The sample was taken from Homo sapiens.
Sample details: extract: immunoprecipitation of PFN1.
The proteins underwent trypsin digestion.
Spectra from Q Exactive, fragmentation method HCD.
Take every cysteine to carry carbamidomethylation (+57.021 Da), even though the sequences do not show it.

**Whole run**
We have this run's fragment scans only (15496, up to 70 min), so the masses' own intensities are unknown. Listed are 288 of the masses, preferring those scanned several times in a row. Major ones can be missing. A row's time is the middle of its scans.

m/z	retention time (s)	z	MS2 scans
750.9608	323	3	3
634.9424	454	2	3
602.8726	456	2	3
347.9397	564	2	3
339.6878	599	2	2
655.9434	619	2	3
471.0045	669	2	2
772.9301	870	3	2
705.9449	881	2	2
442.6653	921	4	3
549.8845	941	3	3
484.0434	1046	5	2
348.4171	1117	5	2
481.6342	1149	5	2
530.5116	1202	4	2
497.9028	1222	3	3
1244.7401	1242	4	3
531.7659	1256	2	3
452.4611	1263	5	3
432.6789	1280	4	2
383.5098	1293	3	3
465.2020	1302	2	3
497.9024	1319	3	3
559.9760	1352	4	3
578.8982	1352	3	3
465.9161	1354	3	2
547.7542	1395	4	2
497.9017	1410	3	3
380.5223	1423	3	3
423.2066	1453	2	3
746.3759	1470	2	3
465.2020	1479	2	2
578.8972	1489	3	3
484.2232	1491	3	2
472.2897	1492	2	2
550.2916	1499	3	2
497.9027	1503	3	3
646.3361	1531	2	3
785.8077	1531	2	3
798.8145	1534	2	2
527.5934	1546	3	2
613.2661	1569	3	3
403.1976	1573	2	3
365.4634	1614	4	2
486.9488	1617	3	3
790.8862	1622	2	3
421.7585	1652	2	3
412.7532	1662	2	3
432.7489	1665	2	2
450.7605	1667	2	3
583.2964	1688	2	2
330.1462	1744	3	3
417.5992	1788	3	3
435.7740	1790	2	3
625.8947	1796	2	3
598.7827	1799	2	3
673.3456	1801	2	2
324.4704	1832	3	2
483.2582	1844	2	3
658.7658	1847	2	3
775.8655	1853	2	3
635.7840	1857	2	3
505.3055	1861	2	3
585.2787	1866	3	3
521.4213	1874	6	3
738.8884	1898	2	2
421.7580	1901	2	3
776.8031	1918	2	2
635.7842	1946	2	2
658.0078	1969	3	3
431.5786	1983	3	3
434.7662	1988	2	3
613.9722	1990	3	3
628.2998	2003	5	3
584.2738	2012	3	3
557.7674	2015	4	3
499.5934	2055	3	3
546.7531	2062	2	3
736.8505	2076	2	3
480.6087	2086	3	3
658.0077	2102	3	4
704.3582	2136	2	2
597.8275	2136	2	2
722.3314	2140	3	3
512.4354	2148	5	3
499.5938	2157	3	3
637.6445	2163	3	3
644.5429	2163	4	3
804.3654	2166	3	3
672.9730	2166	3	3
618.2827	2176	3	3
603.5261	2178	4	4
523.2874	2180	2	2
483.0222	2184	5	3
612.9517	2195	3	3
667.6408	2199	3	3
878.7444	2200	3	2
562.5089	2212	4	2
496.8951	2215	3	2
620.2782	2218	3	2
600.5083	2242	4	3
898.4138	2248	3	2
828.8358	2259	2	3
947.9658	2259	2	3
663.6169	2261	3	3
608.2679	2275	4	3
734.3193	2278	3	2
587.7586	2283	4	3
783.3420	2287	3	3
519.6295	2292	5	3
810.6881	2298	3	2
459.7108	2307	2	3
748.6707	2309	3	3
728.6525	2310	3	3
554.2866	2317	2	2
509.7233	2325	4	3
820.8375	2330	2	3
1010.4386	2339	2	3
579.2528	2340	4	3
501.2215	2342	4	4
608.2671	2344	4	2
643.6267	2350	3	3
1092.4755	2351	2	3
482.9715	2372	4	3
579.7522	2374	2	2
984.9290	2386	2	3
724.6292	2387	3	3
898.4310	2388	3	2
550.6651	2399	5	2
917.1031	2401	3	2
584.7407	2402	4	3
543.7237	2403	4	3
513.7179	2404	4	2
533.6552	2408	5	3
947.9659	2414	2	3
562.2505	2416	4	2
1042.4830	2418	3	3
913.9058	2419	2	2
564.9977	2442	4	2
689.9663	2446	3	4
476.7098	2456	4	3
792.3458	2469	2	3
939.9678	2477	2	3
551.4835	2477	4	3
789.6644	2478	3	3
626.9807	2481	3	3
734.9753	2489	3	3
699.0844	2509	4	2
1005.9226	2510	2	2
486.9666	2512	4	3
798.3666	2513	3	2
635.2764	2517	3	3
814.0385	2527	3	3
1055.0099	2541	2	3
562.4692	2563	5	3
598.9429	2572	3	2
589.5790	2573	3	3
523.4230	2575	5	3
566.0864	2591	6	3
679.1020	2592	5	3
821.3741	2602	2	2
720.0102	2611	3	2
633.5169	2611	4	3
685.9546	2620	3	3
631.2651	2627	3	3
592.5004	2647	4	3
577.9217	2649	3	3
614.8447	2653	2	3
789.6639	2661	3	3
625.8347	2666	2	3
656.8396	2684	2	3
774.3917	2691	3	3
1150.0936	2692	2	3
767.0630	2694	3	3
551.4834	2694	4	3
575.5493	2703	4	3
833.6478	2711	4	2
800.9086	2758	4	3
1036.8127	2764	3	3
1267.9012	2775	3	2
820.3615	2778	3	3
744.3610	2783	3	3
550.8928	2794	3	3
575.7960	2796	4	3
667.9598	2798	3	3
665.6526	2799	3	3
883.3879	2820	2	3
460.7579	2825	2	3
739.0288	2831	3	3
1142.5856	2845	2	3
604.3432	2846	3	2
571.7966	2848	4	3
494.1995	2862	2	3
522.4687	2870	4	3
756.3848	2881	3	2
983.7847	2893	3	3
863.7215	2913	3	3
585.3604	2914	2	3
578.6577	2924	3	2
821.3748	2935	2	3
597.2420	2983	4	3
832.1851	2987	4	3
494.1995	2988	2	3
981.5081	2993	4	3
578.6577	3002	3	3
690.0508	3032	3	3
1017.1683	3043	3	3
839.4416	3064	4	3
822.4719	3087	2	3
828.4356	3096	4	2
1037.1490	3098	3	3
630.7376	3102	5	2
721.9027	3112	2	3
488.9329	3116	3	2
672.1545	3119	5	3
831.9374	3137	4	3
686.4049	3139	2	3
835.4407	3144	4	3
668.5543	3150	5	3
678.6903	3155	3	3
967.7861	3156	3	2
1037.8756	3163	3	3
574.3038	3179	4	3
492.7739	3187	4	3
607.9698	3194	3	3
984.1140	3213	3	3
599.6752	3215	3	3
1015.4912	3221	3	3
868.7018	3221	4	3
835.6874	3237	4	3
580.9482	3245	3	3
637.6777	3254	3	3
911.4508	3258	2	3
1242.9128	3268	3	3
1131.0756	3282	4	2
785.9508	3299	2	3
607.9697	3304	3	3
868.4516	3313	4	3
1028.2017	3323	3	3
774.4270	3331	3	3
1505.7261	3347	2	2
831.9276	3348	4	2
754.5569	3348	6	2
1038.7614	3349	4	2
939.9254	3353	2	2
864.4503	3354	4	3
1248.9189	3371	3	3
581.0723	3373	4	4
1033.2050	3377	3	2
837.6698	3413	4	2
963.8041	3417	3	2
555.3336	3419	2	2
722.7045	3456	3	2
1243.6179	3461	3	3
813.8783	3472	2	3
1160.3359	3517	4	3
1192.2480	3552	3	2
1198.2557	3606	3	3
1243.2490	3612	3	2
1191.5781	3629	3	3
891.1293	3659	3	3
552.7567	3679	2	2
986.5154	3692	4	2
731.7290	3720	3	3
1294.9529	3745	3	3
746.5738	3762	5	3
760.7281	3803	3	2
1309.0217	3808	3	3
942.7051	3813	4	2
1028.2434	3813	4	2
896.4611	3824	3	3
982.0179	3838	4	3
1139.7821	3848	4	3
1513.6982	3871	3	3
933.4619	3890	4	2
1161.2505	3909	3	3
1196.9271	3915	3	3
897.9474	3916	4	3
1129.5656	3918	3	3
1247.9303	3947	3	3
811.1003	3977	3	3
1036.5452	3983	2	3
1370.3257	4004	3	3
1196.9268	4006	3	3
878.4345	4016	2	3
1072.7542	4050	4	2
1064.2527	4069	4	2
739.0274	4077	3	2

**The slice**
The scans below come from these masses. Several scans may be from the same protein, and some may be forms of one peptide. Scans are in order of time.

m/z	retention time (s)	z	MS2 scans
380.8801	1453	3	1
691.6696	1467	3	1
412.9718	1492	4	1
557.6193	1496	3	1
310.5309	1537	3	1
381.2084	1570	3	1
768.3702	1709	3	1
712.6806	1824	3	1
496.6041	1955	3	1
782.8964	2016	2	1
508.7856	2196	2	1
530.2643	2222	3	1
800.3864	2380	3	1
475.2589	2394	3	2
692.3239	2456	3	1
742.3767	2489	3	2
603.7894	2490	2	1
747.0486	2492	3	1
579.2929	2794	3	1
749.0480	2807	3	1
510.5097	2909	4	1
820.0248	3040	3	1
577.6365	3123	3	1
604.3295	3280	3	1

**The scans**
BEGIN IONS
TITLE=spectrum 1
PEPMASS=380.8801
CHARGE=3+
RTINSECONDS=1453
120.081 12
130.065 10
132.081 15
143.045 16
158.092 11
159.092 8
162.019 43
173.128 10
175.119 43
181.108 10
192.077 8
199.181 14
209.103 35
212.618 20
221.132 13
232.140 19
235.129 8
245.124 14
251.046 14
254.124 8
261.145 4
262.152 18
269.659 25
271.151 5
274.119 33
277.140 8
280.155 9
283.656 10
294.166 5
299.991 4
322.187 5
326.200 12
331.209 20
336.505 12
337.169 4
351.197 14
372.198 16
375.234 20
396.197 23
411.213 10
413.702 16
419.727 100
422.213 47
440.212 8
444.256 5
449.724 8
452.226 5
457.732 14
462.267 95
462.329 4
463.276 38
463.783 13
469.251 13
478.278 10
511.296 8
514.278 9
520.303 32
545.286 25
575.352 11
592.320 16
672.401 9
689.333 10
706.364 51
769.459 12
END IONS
Peak labels: 175.119: y1 +R, 232.140: y2 +G, 331.209: y3 +V, 478.278: y4 +F, 592.320: y5 +N, 706.364: y6 +N, 422.213: y7^2+ +H, 457.732: y8^2+ +A, 514.278: y9^2+ +L, 158.092: y1-NH3, 689.333: y6-NH3, 413.702: y7-NH3^2+, 199.181: a2, 322.187: internal LAH, 120.081: imm(F)
Peptide: ILAHNNFVGR
Confidence in the match: very high, 99%
Competing matches: none close
Another precursor seems to contribute: TNRPPLSLSR, 3+, precursor 380.89. Ions: 262.152: y2, 372.198: b3, 375.234: y3, 462.267: y4, 469.251: b4, 575.352: y5, 672.401: y6, 769.459: y7

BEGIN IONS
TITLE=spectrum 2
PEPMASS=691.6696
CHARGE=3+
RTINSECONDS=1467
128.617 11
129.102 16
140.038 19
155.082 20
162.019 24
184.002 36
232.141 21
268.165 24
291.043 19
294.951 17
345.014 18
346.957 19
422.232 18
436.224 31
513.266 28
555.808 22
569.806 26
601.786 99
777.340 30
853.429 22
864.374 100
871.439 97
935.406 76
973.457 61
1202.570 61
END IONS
Peak labels: 232.141: y2 +GR, 777.340: y7, 864.374: y8 +S, 935.406: y9 +A, 1202.570: y12 +PGL, 601.786: y12^2+, 871.439: b9, 436.224: b9^2+, 513.266: b11^2+ +PG, 569.806: b12^2+ +L, 853.429: b9-H2O, 155.082: internal PG, 268.165: internal PGL
Peptide: KGTGLGYGHPGLASSEEAEGR
Confidence in the match: high, 90%
Competing matches: none close

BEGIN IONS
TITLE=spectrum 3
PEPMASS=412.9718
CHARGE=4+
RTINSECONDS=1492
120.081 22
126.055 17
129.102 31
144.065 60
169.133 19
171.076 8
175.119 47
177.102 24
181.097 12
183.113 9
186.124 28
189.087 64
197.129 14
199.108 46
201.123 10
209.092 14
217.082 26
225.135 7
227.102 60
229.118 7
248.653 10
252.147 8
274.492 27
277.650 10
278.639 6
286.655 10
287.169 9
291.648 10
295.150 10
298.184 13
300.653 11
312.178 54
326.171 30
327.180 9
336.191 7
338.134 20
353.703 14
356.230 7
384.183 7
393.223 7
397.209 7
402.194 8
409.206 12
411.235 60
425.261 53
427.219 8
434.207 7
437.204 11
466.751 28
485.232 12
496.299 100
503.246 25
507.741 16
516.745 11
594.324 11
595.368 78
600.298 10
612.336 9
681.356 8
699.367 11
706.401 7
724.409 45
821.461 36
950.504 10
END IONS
Peak labels: 175.119: y1 +R, 312.178: y2 +H, 425.261: y3 +I, 496.299: y4 +A, 248.653: y4^2+, 595.368: y5 +V, 298.184: y5^2+, 724.409: y6 +E, 821.461: y7 +P, 411.235: y7^2+, 274.492: y7^3+, 950.504: y8 +E, 217.082: b2 +DT, 402.194: b4 +GK, 503.246: b5 +T, 600.298: b6 +P, 300.653: b6^2+, 699.367: b7 +V, 295.150: y2-NH3, 706.401: y6-H2O, 353.703: y6-H2O^2+, 466.751: y8-H2O^2+, 485.232: b5-H2O, 291.648: b6-H2O^2+, 681.356: b7-H2O, 189.087: a2, 169.133: internal PV-CO, 181.097: internal TP-H2O, 186.124: internal GK, 197.129: internal PV, 199.108: internal TP, 201.123: internal VE-CO, 209.092: internal EP-H2O, 227.102: internal EP, 229.118: internal VE, 287.169: internal TGK, 326.171: internal PVE, 397.209: internal PEVA, 427.219: internal TPVE
Peptide: DTGKTPVEPEVAIHR
Confidence in the match: very high, 99%
Competing matches: none close

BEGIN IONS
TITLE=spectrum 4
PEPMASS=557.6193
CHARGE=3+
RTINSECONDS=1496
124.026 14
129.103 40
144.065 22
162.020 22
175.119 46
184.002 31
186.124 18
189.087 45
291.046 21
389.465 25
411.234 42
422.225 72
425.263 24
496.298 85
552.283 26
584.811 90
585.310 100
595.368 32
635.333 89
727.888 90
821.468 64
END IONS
Against scan 3, this peptide measures about 21.98 Da heavier. Shared peaks include that scan's y1, y3, y4, y5, y7 and y7^2+.
Peak labels: 175.119: y1 +R, 425.263: y3 +IH, 496.298: y4 +A, 595.368: y5 +V, 821.468: y7 +PE, 411.234: y7^2+, 584.811: y10^2+ +PVE[Cation:Na], 635.333: y11^2+ +T, 727.888: y13^2+ +GK, 189.087: a2, 186.124: internal GK, 585.310: y10^2+ 13C
Peptide: DTGKTPVEPEVAIHR with a sodium ion in place of a proton (+21.982 Da) (unlocalised)
Confidence in the match: high, 90%
Competing matches: none close

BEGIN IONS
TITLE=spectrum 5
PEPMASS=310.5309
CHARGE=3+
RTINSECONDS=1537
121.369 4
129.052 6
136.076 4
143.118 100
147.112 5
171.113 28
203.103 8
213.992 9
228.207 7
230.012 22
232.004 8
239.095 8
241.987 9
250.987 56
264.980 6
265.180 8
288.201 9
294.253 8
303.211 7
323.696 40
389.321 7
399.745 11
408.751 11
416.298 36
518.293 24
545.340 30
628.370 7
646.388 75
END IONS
Peak labels: 147.112: y1 +K, 303.211: y2 +R, 416.298: y3 +I, 545.340: y4 +E, 646.388: y5 +T, 323.696: y5^2+, 408.751: y7^2+ +GL, 171.113: b2 +LG, 399.745: y7-H2O^2+, 143.118: a2
Peptide: LGLTEIRK
Confidence in the match: very high, 99%
Competing matches: none close

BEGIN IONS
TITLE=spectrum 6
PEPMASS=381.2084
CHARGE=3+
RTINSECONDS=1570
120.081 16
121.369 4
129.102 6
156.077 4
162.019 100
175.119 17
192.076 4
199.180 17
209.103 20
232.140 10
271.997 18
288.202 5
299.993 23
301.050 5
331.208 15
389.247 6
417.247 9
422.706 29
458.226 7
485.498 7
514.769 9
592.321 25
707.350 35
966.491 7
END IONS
Against scan 1, the neutral mass is about 0.98 Da heavier. The peaks in common include that scan's y1, y2, y3 and y5. Moved by the same mass, divided by the ion's charge: that scan's y6 to 707.350, y7^2+ to 422.706, y8^2+ to 458.226, y9^2+ to 514.769.
Peak labels: 175.119: y1 +R, 232.140: y2 +G, 331.208: y3 +V, 592.321: y5 +NF, 707.350: y6 +N[Deamidated], 422.706: y7^2+ +H, 458.226: y8^2+ +A, 514.769: y9^2+ +L, 199.180: a2, 209.103: internal AH, 120.081: imm(F)
Peptide: ILAHN[Deamidated]NFVGR
Confidence in the match: very high, 98%
Competing matches: none close

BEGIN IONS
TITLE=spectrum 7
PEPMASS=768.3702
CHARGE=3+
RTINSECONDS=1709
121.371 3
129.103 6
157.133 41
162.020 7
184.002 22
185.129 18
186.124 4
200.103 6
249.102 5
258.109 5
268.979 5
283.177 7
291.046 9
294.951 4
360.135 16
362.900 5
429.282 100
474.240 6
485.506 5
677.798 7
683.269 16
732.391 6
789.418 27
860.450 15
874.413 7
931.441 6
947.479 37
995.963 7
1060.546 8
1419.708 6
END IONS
Peak labels: 429.282: y4, 732.391: y7 +STD, 789.418: y8 +G, 860.450: y9 +A, 947.479: y10 +S, 474.240: y10^2+, 1419.708: y14, 874.413: y17^2+ +DNV, 931.441: y18^2+ +N, 995.963: y19^2+ +E, 185.129: b2 +AL, 129.103: y1-H2O, 157.133: a2, 186.124: internal GK, 200.103: internal AQ, 258.109: internal QE, 283.177: internal PGK, 360.135: internal CAQ
Peptide: ALQENDNVCAQLSAGSTDPGKK
Confidence in the match: very high, 99%
Competing matches: none close

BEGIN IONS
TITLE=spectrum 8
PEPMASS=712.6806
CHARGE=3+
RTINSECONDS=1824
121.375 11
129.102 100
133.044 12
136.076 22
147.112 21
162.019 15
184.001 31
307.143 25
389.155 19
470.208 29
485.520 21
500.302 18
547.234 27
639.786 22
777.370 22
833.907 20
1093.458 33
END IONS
Peak labels: 147.112: y1 +K, 307.143: y2 +C, 470.208: y3 +Y, 1093.458: y8, 547.234: y8^2+, 777.370: b14^2+, 833.907: b15^2+ +I, 129.102: y1-H2O, 133.044: imm(C(cam)), 136.076: imm(Y)
Peptide: KNLDSTTVAIHDEEIYCK
Confidence in the match: high, 90%
Competing matches: none close

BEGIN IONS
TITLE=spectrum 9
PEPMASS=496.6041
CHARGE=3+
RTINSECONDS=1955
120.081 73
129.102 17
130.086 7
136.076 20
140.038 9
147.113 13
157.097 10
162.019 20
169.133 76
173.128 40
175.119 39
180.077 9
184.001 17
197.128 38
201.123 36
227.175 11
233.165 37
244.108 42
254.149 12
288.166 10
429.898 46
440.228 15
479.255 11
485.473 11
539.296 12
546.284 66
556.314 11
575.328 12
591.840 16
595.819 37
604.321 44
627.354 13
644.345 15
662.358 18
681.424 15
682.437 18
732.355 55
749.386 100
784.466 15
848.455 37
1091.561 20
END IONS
Peak labels: 175.119: y1 +R, 575.328: y5, 288.166: y5^2+, 662.358: y6 +S, 749.386: y7 +S, 848.455: y8 +V, 1091.561: y10 +GW, 546.284: y10^2+, 595.819: y11^2+ +V, 644.345: y12^2+ +P, 429.898: y12^3+, 201.123: b2 +LS, 732.355: y7-NH3, 173.128: a2, 129.102: internal VG-CO, 157.097: internal VG, 169.133: internal PV-CO, 197.128: internal PV, 244.108: internal GW, 254.149: internal PVG, 440.228: internal PVGW, 539.296: internal PVGWV
Peptide: LSPVGWVSSSQGKR
Confidence in the match: very high, 99%
Competing matches: none close

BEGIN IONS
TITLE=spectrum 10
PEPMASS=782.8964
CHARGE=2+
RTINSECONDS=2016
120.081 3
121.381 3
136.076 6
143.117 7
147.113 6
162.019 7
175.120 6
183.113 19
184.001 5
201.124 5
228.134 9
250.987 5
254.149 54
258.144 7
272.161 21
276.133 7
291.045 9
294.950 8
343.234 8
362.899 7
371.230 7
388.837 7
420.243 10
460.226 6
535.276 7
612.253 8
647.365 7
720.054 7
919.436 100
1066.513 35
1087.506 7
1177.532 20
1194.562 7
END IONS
Peak labels: 147.113: y1 +K, 420.243: y4 +TTA, 535.276: y5 +D, 919.436: y9, 460.226: y9^2+, 1066.513: y10 +F, 1194.562: y11 +Q, 201.124: b2 +IS, 272.161: b3 +A, 371.230: b4 +V, 1177.532: y11-NH3, 183.113: b2-H2O, 254.149: b3-H2O, 343.234: a4, 228.134: internal VQ, 258.144: internal SAV, 276.133: internal QF, 120.081: imm(F)
Peptide: ISAVQFPESADTTAK
Confidence in the match: very high, 99%
Competing matches: none close

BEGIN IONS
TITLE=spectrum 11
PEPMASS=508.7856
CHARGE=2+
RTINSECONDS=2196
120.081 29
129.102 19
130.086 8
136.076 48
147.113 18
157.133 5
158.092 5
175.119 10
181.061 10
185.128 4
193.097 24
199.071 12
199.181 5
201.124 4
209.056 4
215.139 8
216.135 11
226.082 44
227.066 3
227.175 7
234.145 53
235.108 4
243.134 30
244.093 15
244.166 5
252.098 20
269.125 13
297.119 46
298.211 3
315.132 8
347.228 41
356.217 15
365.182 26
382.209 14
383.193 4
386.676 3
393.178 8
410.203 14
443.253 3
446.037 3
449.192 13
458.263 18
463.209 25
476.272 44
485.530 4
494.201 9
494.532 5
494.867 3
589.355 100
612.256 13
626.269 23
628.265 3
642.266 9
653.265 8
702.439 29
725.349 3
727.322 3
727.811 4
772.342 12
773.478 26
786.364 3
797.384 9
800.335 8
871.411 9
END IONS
Peak labels: 147.113: y1 +K, 234.145: y2 +S, 347.228: y3 +L, 476.272: y4 +E, 589.355: y5 +L, 702.439: y6 +L, 773.478: y7 +A, 244.093: b2 +EN, 315.132: b3 +A, 129.102: y1-H2O, 130.086: y1-NH3, 216.135: y2-H2O, 458.263: y4-H2O, 226.082: b2-H2O, 227.066: b2-NH3, 297.119: b3-H2O, 410.203: b4-H2O, 157.133: internal AL-CO, 185.128: internal AL, 199.181: internal LL-CO, 201.124: internal LS, 215.139: internal LE-CO, 227.175: internal LL, 243.134: internal LE, 298.211: internal ALL, 356.217: internal LLE, 443.253: internal LELS
Peptide: ENALLELSK
Confidence in the match: very high, 99%
Competing matches: none close

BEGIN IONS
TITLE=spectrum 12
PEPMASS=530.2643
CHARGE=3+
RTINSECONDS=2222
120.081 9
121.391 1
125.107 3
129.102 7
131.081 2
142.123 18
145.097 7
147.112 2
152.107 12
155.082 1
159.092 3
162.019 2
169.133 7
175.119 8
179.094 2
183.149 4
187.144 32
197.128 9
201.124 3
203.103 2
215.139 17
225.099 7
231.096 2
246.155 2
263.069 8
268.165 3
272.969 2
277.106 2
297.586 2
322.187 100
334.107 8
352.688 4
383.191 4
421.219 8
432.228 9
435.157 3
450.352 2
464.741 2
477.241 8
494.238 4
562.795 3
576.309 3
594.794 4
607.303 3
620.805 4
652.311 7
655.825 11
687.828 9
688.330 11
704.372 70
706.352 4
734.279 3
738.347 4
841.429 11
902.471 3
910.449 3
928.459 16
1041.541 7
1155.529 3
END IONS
Peak labels: 175.119: y1 +R, 322.187: y2 +F, 494.238: y4 +GD, 704.372: y6 +PL, 352.688: y6^2+, 841.429: y7 +H, 421.219: y7^2+, 928.459: y8 +S, 464.741: y8^2+, 1041.541: y9 +I, 594.794: y10^2+ +M[Oxidation], 652.311: y11^2+ +D, 687.828: y12^2+ +A, 738.347: y13^2+ +T, 215.139: b2 +LT, 910.449: y8-H2O, 562.795: y10-CH4SO^2+, 655.825: y12-CH4SO^2+, 706.352: y13-CH4SO^2+, 197.128: b2-H2O, 268.165: b3-H2O, 383.191: b4-H2O, 187.144: a2, 201.124: internal IS, 225.099: internal SH, 263.069: internal DM[Oxidation], 334.107: internal ADM[Oxidation], 435.157: internal TADM[Oxidation], 120.081: imm(F), 688.330: y12^2+ 13C
Peptide: LTADM[Oxidation]ISHPLGDFR
Confidence in the match: very high, 99%
Competing matches: none close

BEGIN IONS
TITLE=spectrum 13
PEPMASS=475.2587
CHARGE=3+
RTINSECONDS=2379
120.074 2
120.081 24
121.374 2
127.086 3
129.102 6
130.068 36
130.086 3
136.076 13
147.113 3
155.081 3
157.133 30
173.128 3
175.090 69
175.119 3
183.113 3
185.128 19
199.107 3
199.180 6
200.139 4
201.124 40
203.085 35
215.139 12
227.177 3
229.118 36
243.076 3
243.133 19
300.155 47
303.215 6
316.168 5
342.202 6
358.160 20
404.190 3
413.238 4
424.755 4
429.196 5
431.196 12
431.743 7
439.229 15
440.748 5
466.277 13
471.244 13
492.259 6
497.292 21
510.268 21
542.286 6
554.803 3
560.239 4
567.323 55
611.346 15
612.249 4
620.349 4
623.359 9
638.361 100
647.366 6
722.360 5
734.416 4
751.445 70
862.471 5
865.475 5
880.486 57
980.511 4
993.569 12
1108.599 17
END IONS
Peak labels: 147.113: y1 +K, 303.215: y2 +R, 466.277: y3 +Y, 567.323: y4 +T, 638.361: y5 +A, 751.445: y6 +I, 880.486: y7 +E, 440.748: y7^2+, 993.569: y8 +I, 497.292: y8^2+, 1108.599: y9 +D, 554.803: y9^2+, 611.346: y10^2+ +L, 203.085: b2 +MA, 316.168: b3 +L, 431.196: b4 +D, 129.102: y1-H2O, 130.086: y1-NH3, 620.349: y5-H2O, 734.416: y6-NH3, 862.471: y7-H2O, 431.743: y7-H2O^2+, 175.090: a2, 157.133: internal AL-CO, 185.128: internal AL, 201.124: internal LD-CO, 215.139: internal IE-CO, 229.118: internal LD, 243.133: internal IE, 300.155: internal ALD, 342.202: internal LDI, 358.160: internal DIE, 413.238: internal ALDI, 471.244: internal LDIE, 492.259: internal ATYR, 136.076: imm(Y)
Peptide: MALDIEIATYRK
Confidence in the match: very high, 99%
Competing matches: none close

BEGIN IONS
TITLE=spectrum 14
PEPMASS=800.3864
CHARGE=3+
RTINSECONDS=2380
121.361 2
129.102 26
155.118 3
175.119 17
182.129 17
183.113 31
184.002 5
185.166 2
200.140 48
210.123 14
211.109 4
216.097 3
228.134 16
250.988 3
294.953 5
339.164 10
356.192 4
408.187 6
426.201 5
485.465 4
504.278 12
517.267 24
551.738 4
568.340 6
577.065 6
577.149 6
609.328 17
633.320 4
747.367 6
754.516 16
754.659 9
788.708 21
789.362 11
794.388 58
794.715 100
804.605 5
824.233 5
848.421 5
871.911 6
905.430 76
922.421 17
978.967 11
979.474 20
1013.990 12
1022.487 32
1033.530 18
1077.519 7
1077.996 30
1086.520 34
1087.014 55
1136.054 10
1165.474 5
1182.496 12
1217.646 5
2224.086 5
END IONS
Peak labels: 175.119: y1 +R, 504.278: y4 +SLE, 633.320: y5 +E, 747.367: y6 +N, 848.421: y7 +T, 905.430: y8 +G, 1033.530: y9 +K, 517.267: y9^2+, 1217.646: y11 +AL, 609.328: y11^2+, 871.911: y15^2+, 922.421: y16^2+ +T, 978.967: y17^2+ +L, 1022.487: y18^2+ +S, 1086.520: y19^2+ +Q, 1136.054: y20^2+ +V, 228.134: b2 +QV, 356.192: b3 +Q, 1182.496: b10, 1077.519: y19-H2O^2+, 1077.996: y19-NH3^2+, 210.123: b2-H2O, 211.109: b2-NH3, 339.164: b3-NH3, 426.201: b4-NH3, 1165.474: b10-NH3, 200.140: a2, 794.388: precursor-H2O^3+, 794.715: precursor-NH3^3+, 216.097: internal QS, 979.474: y17^2+ 13C, 1087.014: y19^2+ 13C
Peptide: QVQSLTCEVDALKGTNESLER + a sodium ion in place of a proton (+21.982 Da) (site open)
Confidence in the match: high, 90%
Competing matches: none close

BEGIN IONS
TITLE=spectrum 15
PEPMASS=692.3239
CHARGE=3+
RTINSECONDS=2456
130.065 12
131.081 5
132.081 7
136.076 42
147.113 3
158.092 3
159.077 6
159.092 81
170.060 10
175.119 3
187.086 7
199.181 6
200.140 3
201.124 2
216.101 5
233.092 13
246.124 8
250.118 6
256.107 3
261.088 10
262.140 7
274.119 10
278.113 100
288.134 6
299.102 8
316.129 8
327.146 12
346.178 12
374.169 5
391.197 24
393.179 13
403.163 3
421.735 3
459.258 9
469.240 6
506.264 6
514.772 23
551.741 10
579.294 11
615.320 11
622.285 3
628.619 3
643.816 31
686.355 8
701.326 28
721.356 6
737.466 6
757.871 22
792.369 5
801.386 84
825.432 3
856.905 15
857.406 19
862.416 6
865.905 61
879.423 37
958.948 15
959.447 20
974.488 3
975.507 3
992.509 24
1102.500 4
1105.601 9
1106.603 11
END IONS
Peak labels: 175.119: y1 +R, 615.320: y6, 686.355: y7 +A, 421.735: y8^2+ +R, 514.772: y9^2+ +W, 579.294: y10^2+ +E, 643.816: y11^2+ +E, 701.326: y12^2+ +D, 757.871: y13^2+ +L, 801.386: y14^2+ +S, 865.905: y15^2+ +E, 958.948: y16^2+ +W, 159.077: b2 +AS, 158.092: y1-NH3, 825.432: y8-NH3, 506.264: y9-NH3^2+, 856.905: y15-H2O^2+, 327.146: b3-H2O, 131.081: a2, 201.124: internal SL, 246.124: internal SW-CO, 256.107: internal SW-H2O, 274.119: internal SW, 288.134: internal WE-CO, 316.129: internal WE, 403.163: internal SWE, 159.092: imm(W), 857.406: y15-H2O^2+ 13C, 959.447: y16^2+ 13C
Peptide: ASWESLDEEWRAPQAGSR
Confidence in the match: very high, 99%
Competing matches: none close

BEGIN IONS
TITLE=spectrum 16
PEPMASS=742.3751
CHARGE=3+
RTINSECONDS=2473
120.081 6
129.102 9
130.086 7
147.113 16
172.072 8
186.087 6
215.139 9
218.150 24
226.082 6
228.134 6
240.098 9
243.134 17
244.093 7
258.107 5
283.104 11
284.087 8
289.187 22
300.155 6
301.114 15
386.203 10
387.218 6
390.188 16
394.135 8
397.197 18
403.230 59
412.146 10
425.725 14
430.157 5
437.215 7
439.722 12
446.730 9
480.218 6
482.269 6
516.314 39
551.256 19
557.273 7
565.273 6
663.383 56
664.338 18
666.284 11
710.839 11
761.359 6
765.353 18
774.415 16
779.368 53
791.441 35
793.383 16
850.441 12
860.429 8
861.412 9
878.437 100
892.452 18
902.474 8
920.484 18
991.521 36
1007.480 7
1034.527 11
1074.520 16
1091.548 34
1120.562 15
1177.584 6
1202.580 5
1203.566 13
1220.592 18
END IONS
Peak labels: 147.113: y1 +K, 218.150: y2 +A, 289.187: y3 +A, 403.230: y4 +N, 516.314: y5 +I, 663.383: y6 +F, 791.441: y7 +Q, 920.484: y8 +E, 1034.527: y9 +N, 1091.548: y10 +G, 1220.592: y11 +E, 300.155: b3 +LGE, 437.215: b4 +H, 551.256: b5 +N, 664.338: b6 +I, 793.383: b7 +E, 397.197: b7^2+, 892.452: b8 +V, 446.730: b8^2+, 129.102: y1-H2O, 130.086: y1-NH3, 386.203: y4-NH3, 774.415: y7-NH3, 902.474: y8-H2O, 1074.520: y10-NH3, 1202.580: y11-H2O, 1203.566: y11-NH3, 172.072: internal GN, 186.087: internal NA, 215.139: internal IE-CO, 226.082: internal NE-H2O, 228.134: internal NI, 240.098: internal EQ-H2O, 243.134: internal IE, 244.093: internal NE, 258.107: internal EQ, 283.104: internal EGN-H2O, 301.114: internal EGN, 430.157: internal EGNE, 120.081: imm(F)
Peptide: LGEHNIEVLEGNEQFINAAK
Confidence in the match: very high, 99%
Competing matches: none close

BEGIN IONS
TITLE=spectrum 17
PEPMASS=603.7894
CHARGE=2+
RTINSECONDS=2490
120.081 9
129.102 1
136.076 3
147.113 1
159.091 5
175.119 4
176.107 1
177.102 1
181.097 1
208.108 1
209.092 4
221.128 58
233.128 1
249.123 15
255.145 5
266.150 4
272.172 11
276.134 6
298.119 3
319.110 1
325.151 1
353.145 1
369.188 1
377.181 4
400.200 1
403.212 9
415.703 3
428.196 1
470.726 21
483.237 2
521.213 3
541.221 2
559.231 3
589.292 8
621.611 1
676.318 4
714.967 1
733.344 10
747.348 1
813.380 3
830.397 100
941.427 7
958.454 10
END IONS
Peak labels: 175.119: y1 +R, 272.172: y2 +P, 403.212: y3 +M, 589.292: y4 +W, 676.318: y5 +S, 733.344: y6 +G, 830.397: y7 +P, 415.703: y7^2+, 958.454: y8 +Q, 249.123: b2 +TF, 377.181: b3 +Q, 255.145: y2-NH3, 941.427: y8-NH3, 470.726: y8-H2O^2+, 221.128: a2, 276.134: internal FQ, 559.231: internal PGSWM, 120.081: imm(F), 159.091: imm(W)
Peptide: TFQPGSWMPR
Confidence in the match: very high, 99%
Competing matches: none close

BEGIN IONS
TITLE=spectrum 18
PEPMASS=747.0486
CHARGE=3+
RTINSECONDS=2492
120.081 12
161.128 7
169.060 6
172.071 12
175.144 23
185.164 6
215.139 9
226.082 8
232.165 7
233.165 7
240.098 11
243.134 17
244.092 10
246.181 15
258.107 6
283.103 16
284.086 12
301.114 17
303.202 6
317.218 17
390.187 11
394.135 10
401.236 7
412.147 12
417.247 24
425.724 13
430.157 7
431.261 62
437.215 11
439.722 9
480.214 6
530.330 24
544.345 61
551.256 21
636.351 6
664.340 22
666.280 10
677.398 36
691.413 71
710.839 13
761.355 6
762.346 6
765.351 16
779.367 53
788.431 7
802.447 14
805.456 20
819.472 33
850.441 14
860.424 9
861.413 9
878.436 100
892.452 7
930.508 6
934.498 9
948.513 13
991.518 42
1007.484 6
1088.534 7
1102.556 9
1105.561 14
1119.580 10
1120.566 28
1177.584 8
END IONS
Peak labels: none made
Peptide: unknown

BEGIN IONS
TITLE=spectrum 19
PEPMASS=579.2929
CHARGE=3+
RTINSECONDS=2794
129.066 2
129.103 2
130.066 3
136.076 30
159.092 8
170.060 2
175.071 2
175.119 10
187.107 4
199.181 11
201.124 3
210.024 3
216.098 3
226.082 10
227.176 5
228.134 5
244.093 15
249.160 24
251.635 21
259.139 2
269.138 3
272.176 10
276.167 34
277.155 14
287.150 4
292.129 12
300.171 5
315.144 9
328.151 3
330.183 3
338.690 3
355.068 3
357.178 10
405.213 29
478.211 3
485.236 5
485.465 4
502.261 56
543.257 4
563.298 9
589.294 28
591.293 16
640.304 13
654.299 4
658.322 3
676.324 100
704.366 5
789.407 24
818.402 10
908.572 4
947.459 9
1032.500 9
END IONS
Peak labels: 175.119: y1 +R, 276.167: y2 +T, 502.261: y4 +PE, 251.635: y4^2+, 589.294: y5 +S, 676.324: y6 +S, 789.407: y7 +L, 1032.500: y9 +NE, 277.155: b2 +IY, 405.213: b3 +Q, 591.293: b4 +W, 704.366: b5 +I, 947.459: b7 +NE, 485.236: y4-NH3, 658.322: y6-H2O, 259.139: b2-H2O, 249.160: a2, 563.298: a4, 175.071: internal SS, 201.124: internal LS, 216.098: internal NE-CO, 226.082: internal NE-H2O, 228.134: internal IN, 244.093: internal NE, 272.176: internal WI-CO, 287.150: internal QW-CO, 292.129: internal YQ, 300.171: internal WI, 315.144: internal QW, 328.151: internal PET, 357.178: internal INE, 478.211: internal YQW, 543.257: internal WINE, 136.076: imm(Y), 159.092: imm(W)
Peptide: IYQWINELSSPETR
Confidence in the match: very high, 99%
Competing matches: none close

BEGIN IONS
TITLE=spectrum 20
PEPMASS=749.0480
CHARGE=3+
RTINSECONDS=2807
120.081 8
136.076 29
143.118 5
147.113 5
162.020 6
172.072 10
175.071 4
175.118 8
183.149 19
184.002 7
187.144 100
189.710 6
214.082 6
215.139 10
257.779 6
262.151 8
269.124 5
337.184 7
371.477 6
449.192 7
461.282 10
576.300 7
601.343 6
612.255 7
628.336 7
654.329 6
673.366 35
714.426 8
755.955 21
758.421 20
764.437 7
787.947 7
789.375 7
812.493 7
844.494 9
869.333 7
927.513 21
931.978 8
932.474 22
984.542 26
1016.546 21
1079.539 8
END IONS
Peak labels: 147.113: y1 +K, 461.282: y4 +GTR, 576.300: y5 +D, 673.366: y6 +P, 337.184: y6^2+, 931.978: y16^2+, 172.072: b2 +GN, 269.124: b3 +P, 136.076: imm(Y), 932.474: y16^2+ 13C
Peptide: GNPLSQDILNLYQDPDGTRK with an M+1 precursor
Confidence in the match: high, 90%
Competing matches: none close

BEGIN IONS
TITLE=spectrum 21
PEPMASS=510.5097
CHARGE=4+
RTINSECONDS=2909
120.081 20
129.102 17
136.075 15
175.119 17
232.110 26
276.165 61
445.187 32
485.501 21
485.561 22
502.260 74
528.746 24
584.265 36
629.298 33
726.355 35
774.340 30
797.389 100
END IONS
Peak labels: 175.119: y1 +R, 276.165: y2 +T, 502.260: y4 +PE, 726.355: y6 +SH, 797.389: y7 +A, 528.746: y9^2+ +CV, 445.187: b4, 629.298: b6 +LA, 584.265: y10-NH3^2+, 232.110: a2
Peptide: VCNALALLQCVASHPETR
Confidence in the match: high, 90%
Competing matches: none close

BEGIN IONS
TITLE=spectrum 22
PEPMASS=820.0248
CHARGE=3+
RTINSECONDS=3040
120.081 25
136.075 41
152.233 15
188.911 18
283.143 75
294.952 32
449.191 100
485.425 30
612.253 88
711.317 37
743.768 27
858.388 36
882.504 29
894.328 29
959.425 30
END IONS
Peak labels: 449.191: y4, 612.253: b4, 711.317: b5 +V, 120.081: imm(F), 136.075: imm(Y)
Peptide: WYFDVERNSCNNFIYGGCR with an M+1 precursor
Confidence in the match: low, 60%
Competing matches: none close

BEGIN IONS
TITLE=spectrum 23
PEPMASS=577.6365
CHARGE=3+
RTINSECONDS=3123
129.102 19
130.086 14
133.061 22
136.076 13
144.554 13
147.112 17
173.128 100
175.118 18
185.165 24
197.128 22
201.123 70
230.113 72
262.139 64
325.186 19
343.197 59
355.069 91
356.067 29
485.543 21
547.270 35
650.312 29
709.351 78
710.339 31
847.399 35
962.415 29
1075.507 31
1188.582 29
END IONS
Peak labels: 147.112: y1 +K, 262.139: y2 +D, 547.270: y5 +GLD, 710.339: y6 +Y, 847.399: y7 +H, 962.415: y8 +D, 1075.507: y9 +I, 1188.582: y10 +L, 709.351: y12^2+ +TQ, 201.123: b2 +LS, 129.102: y1-H2O, 130.086: y1-NH3, 650.312: y11-NH3^2+, 173.128: a2, 230.113: internal TQ, 325.186: internal LTQ-H2O, 343.197: internal LTQ, 136.076: imm(Y)
Peptide: LSLTQLIDHYGLDDK
Confidence in the match: very high, 99%
Competing matches: none close

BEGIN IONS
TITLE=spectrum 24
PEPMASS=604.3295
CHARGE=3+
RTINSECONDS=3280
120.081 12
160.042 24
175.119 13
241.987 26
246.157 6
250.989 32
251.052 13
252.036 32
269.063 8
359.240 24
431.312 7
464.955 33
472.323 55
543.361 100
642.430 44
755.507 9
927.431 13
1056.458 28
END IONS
Peak labels: 175.119: y1 +R, 246.157: y2 +A, 359.240: y3 +I, 472.323: y4 +I, 543.361: y5 +A, 642.430: y6 +V, 755.507: y7 +L, 927.431: b8, 1056.458: b9 +E
Peptide: LPIVNDCDELVAIIAR
Confidence in the match: very high, 99%
Competing matches: none close

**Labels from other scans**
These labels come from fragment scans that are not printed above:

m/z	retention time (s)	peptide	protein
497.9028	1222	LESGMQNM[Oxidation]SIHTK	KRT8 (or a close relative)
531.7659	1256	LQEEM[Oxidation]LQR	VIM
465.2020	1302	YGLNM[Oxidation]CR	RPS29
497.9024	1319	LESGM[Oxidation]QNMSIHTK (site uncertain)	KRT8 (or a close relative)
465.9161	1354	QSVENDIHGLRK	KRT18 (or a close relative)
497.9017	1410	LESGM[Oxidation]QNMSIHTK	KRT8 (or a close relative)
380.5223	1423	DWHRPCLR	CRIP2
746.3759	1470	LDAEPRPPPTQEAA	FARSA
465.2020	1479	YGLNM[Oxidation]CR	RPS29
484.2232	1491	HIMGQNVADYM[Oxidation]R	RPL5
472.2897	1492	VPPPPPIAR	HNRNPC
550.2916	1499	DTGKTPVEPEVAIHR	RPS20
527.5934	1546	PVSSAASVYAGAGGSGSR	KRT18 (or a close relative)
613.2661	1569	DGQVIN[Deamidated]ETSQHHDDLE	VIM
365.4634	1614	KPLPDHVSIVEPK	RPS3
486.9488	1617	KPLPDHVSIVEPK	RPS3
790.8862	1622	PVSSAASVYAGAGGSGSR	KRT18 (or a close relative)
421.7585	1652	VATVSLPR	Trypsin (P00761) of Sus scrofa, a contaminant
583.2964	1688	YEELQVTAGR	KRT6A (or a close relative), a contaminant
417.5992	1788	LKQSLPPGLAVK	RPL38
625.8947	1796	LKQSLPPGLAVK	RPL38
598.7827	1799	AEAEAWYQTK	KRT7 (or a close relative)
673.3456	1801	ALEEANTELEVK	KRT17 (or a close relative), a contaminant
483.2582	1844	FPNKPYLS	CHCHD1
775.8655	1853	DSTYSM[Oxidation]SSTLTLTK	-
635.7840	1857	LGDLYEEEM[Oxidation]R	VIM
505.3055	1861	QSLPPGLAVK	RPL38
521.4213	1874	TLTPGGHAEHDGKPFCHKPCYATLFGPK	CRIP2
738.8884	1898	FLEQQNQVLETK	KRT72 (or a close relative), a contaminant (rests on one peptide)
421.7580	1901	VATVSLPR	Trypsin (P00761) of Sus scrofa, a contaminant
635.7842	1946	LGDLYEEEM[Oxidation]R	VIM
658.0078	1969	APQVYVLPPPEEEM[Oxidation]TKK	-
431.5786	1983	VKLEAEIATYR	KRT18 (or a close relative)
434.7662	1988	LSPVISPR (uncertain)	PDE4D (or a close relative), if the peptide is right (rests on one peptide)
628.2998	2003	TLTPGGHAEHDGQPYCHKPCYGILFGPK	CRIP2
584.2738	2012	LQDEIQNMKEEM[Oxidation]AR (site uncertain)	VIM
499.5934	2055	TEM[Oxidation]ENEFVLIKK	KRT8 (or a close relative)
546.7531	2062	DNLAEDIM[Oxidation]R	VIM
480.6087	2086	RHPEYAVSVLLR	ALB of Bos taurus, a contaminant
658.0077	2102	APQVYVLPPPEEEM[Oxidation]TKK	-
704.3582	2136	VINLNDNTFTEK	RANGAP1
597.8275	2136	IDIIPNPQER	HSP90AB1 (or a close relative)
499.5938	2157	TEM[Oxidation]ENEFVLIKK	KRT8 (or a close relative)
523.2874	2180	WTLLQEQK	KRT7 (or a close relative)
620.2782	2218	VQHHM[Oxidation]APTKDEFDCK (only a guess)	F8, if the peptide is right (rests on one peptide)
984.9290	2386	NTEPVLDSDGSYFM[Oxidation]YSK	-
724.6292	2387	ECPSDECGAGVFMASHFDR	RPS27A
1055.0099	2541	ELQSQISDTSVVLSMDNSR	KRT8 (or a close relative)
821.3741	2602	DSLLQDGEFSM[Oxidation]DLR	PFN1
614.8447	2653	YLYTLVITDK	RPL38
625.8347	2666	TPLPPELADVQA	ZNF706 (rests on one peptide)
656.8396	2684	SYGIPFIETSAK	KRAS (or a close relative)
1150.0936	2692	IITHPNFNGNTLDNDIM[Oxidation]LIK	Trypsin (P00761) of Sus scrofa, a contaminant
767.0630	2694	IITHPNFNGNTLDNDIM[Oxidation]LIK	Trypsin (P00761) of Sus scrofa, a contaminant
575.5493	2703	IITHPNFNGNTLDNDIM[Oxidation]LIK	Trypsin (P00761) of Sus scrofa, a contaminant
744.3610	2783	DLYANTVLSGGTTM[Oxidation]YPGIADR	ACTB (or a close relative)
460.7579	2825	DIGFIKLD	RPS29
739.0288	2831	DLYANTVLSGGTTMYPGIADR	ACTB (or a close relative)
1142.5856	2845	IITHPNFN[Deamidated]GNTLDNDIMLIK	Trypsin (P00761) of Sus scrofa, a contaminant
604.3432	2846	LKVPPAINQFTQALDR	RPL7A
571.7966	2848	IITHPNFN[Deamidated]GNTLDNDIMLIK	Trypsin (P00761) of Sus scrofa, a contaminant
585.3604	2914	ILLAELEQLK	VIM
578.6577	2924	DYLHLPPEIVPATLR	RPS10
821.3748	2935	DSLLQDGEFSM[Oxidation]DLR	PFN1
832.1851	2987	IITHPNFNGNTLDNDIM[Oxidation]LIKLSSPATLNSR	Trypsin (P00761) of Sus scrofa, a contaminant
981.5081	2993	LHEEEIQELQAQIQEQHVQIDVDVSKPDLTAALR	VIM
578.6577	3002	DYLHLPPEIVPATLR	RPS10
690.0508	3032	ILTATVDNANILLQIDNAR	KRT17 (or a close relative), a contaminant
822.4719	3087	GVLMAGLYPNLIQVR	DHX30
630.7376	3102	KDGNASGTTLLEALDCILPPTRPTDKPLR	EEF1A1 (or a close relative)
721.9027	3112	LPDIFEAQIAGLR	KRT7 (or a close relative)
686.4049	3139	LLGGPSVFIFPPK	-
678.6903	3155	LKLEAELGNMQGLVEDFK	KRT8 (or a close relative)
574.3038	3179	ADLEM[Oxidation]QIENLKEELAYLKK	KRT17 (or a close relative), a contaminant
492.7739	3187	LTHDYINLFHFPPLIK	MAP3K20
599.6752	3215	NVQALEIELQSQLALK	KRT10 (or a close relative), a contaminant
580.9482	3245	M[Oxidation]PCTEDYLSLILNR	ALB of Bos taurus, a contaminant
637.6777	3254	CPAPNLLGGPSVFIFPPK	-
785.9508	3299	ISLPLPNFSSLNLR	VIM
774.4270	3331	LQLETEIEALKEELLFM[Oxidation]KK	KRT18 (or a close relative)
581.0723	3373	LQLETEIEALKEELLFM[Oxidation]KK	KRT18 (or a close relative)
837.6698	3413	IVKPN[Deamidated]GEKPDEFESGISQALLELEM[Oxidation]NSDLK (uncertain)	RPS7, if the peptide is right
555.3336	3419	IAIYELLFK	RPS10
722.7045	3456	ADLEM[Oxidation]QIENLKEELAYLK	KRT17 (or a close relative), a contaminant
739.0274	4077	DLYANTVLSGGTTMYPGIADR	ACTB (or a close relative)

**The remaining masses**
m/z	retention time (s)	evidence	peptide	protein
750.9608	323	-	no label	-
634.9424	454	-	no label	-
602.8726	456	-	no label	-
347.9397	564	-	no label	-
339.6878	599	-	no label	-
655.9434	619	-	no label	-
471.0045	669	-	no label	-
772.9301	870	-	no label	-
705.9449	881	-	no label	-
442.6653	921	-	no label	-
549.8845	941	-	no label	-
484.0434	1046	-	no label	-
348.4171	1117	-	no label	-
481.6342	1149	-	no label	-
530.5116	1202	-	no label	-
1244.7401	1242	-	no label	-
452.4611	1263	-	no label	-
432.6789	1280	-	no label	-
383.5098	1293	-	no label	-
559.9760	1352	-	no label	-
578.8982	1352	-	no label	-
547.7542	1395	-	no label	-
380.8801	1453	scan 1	ILAHNNFVGR	IGF2BP3 (or a close relative)
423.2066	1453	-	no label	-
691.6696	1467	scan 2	KGTGLGYGHPGLASSEEAEGR	RBM6
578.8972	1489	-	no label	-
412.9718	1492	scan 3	DTGKTPVEPEVAIHR	RPS20
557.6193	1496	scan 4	DTGKTPVEPEVAIHR, carrying a sodium ion in place of a proton (+21.982 Da) at an undetermined site	RPS20
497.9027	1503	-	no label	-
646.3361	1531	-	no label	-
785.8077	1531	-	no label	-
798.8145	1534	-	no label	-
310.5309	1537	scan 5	LGLTEIRK	PRPF31
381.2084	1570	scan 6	ILAHN[Deamidated]NFVGR	IGF2BP3 (or a close relative)
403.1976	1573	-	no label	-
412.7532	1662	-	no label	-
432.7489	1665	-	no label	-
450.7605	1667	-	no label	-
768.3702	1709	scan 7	ALQENDNVCAQLSAGSTDPGKK	CNOT10
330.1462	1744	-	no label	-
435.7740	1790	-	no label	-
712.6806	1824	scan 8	KNLDSTTVAIHDEEIYCK	CSRP2
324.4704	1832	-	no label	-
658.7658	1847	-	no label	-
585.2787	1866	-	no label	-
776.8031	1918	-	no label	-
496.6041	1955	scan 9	LSPVGWVSSSQGKR	CDC42EP1
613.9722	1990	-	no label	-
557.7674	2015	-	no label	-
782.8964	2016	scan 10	ISAVQFPESADTTAK	PDE3A
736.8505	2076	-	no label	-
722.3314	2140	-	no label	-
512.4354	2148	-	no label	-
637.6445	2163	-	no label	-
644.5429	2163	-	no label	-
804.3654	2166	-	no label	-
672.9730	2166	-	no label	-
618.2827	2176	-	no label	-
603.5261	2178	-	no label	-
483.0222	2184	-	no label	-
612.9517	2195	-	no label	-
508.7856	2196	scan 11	ENALLELSK	CNOT9
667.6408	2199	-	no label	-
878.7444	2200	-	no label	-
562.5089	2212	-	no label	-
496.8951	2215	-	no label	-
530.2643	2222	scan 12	LTADM[Oxidation]ISHPLGDFR	CDC42EP1
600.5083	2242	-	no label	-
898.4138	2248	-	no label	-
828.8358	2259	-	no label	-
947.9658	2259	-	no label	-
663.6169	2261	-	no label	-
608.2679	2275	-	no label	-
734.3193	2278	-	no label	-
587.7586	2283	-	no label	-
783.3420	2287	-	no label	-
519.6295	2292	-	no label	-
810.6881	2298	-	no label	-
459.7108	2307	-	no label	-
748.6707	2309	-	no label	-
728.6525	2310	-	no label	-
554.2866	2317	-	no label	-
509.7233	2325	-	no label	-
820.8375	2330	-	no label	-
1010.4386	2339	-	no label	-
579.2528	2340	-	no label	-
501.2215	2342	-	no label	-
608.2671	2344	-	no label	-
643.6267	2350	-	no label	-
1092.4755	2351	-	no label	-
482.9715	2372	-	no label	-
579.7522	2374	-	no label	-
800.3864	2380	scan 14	QVQSLTCEVDALKGTNESLER with a sodium ion in place of a proton (+21.982 Da); the site is not settled	VIM
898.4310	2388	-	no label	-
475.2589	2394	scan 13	MALDIEIATYRK	VIM (or a close relative)
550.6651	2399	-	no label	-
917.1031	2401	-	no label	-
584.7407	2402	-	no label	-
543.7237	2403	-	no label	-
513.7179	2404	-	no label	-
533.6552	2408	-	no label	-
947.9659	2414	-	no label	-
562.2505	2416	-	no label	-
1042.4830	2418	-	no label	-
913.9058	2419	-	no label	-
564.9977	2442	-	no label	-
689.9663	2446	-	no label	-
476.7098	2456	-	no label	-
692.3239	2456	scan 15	ASWESLDEEWRAPQAGSR	CDC42EP1
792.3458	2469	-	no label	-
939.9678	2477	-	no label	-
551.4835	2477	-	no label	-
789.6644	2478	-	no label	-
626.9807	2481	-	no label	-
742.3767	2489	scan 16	LGEHNIEVLEGNEQFINAAK	PRSS1 (or a close relative)
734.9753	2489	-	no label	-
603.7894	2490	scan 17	TFQPGSWMPR	NDUFAF2
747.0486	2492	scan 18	no label	-
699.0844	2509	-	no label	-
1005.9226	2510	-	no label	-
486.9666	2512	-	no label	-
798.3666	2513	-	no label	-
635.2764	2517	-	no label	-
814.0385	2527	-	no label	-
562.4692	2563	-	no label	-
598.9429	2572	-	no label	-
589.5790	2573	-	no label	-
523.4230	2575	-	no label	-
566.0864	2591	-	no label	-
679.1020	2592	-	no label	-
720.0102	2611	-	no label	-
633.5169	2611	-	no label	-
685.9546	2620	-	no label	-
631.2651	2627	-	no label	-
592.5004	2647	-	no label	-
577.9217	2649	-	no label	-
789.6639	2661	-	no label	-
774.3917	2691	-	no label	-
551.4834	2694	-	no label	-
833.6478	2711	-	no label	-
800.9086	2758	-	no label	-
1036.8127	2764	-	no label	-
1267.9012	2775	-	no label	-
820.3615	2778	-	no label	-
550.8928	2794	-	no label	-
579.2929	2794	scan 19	IYQWINELSSPETR	CNOT9
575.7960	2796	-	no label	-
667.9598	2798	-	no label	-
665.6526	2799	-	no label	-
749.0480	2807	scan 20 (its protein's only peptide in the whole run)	GNPLSQDILNLYQDPDGTRK with an M+1 precursor	CNOT6L (rests on one peptide)
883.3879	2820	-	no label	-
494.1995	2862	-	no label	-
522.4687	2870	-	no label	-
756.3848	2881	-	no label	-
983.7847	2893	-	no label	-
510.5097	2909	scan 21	VCNALALLQCVASHPETR	CNOT9
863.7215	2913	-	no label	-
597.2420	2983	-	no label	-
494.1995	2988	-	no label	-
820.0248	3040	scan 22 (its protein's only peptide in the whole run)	WYFDVERNSCNNFIYGGCR with an M+1 precursor (uncertain)	SPINT2, if the peptide is right (rests on one peptide)
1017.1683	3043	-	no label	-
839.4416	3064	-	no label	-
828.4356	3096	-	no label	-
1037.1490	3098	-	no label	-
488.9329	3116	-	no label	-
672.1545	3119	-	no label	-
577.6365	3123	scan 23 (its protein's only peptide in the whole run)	LSLTQLIDHYGLDDK	SFR1 (rests on one peptide)
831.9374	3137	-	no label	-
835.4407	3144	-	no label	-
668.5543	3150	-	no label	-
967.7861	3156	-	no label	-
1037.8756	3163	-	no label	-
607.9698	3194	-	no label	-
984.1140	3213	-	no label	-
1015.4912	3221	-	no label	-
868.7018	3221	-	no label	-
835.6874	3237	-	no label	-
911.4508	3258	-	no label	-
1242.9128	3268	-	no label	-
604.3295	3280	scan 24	LPIVNDCDELVAIIAR	IMPDH1
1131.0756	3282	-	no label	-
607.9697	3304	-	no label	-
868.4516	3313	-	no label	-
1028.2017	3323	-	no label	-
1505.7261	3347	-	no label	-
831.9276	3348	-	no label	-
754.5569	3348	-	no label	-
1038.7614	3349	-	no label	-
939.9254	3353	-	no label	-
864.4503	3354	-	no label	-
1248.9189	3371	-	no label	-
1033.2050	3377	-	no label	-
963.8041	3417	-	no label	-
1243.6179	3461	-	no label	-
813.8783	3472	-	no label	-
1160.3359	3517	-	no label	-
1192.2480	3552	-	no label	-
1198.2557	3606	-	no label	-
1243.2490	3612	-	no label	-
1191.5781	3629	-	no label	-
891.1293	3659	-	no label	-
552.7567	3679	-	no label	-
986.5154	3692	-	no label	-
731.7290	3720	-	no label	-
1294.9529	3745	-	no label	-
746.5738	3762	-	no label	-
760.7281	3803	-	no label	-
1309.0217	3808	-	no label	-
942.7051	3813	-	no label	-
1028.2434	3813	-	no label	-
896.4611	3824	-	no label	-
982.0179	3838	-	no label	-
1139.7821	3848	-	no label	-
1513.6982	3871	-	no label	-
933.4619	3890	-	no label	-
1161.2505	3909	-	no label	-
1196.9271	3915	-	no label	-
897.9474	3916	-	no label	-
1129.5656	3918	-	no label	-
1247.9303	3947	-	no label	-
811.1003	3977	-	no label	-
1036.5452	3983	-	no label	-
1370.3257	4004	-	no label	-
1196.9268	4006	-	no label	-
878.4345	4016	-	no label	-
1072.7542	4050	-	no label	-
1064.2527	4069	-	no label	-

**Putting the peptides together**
- Scans 9, 12 and 15: 3 peptides of Cdc42 effector protein 1 (CDC42EP1, Q00587). These scans cover residues 18-31, 33-46 and 349-366 of its 391 residues.
- Scans 11, 19 and 21: 3 peptides of CCR4-NOT transcription complex subunit 9 (CNOT9, Q92600). These scans cover residues 22-44 and 90-107 of its 299 residues.
- Scans 13 and 14: 2 peptides of Vimentin (VIM, P08670). These scans cover residues 322-342 and 391-402 of its 466 residues. 1 of the peptides could also come from a close relative.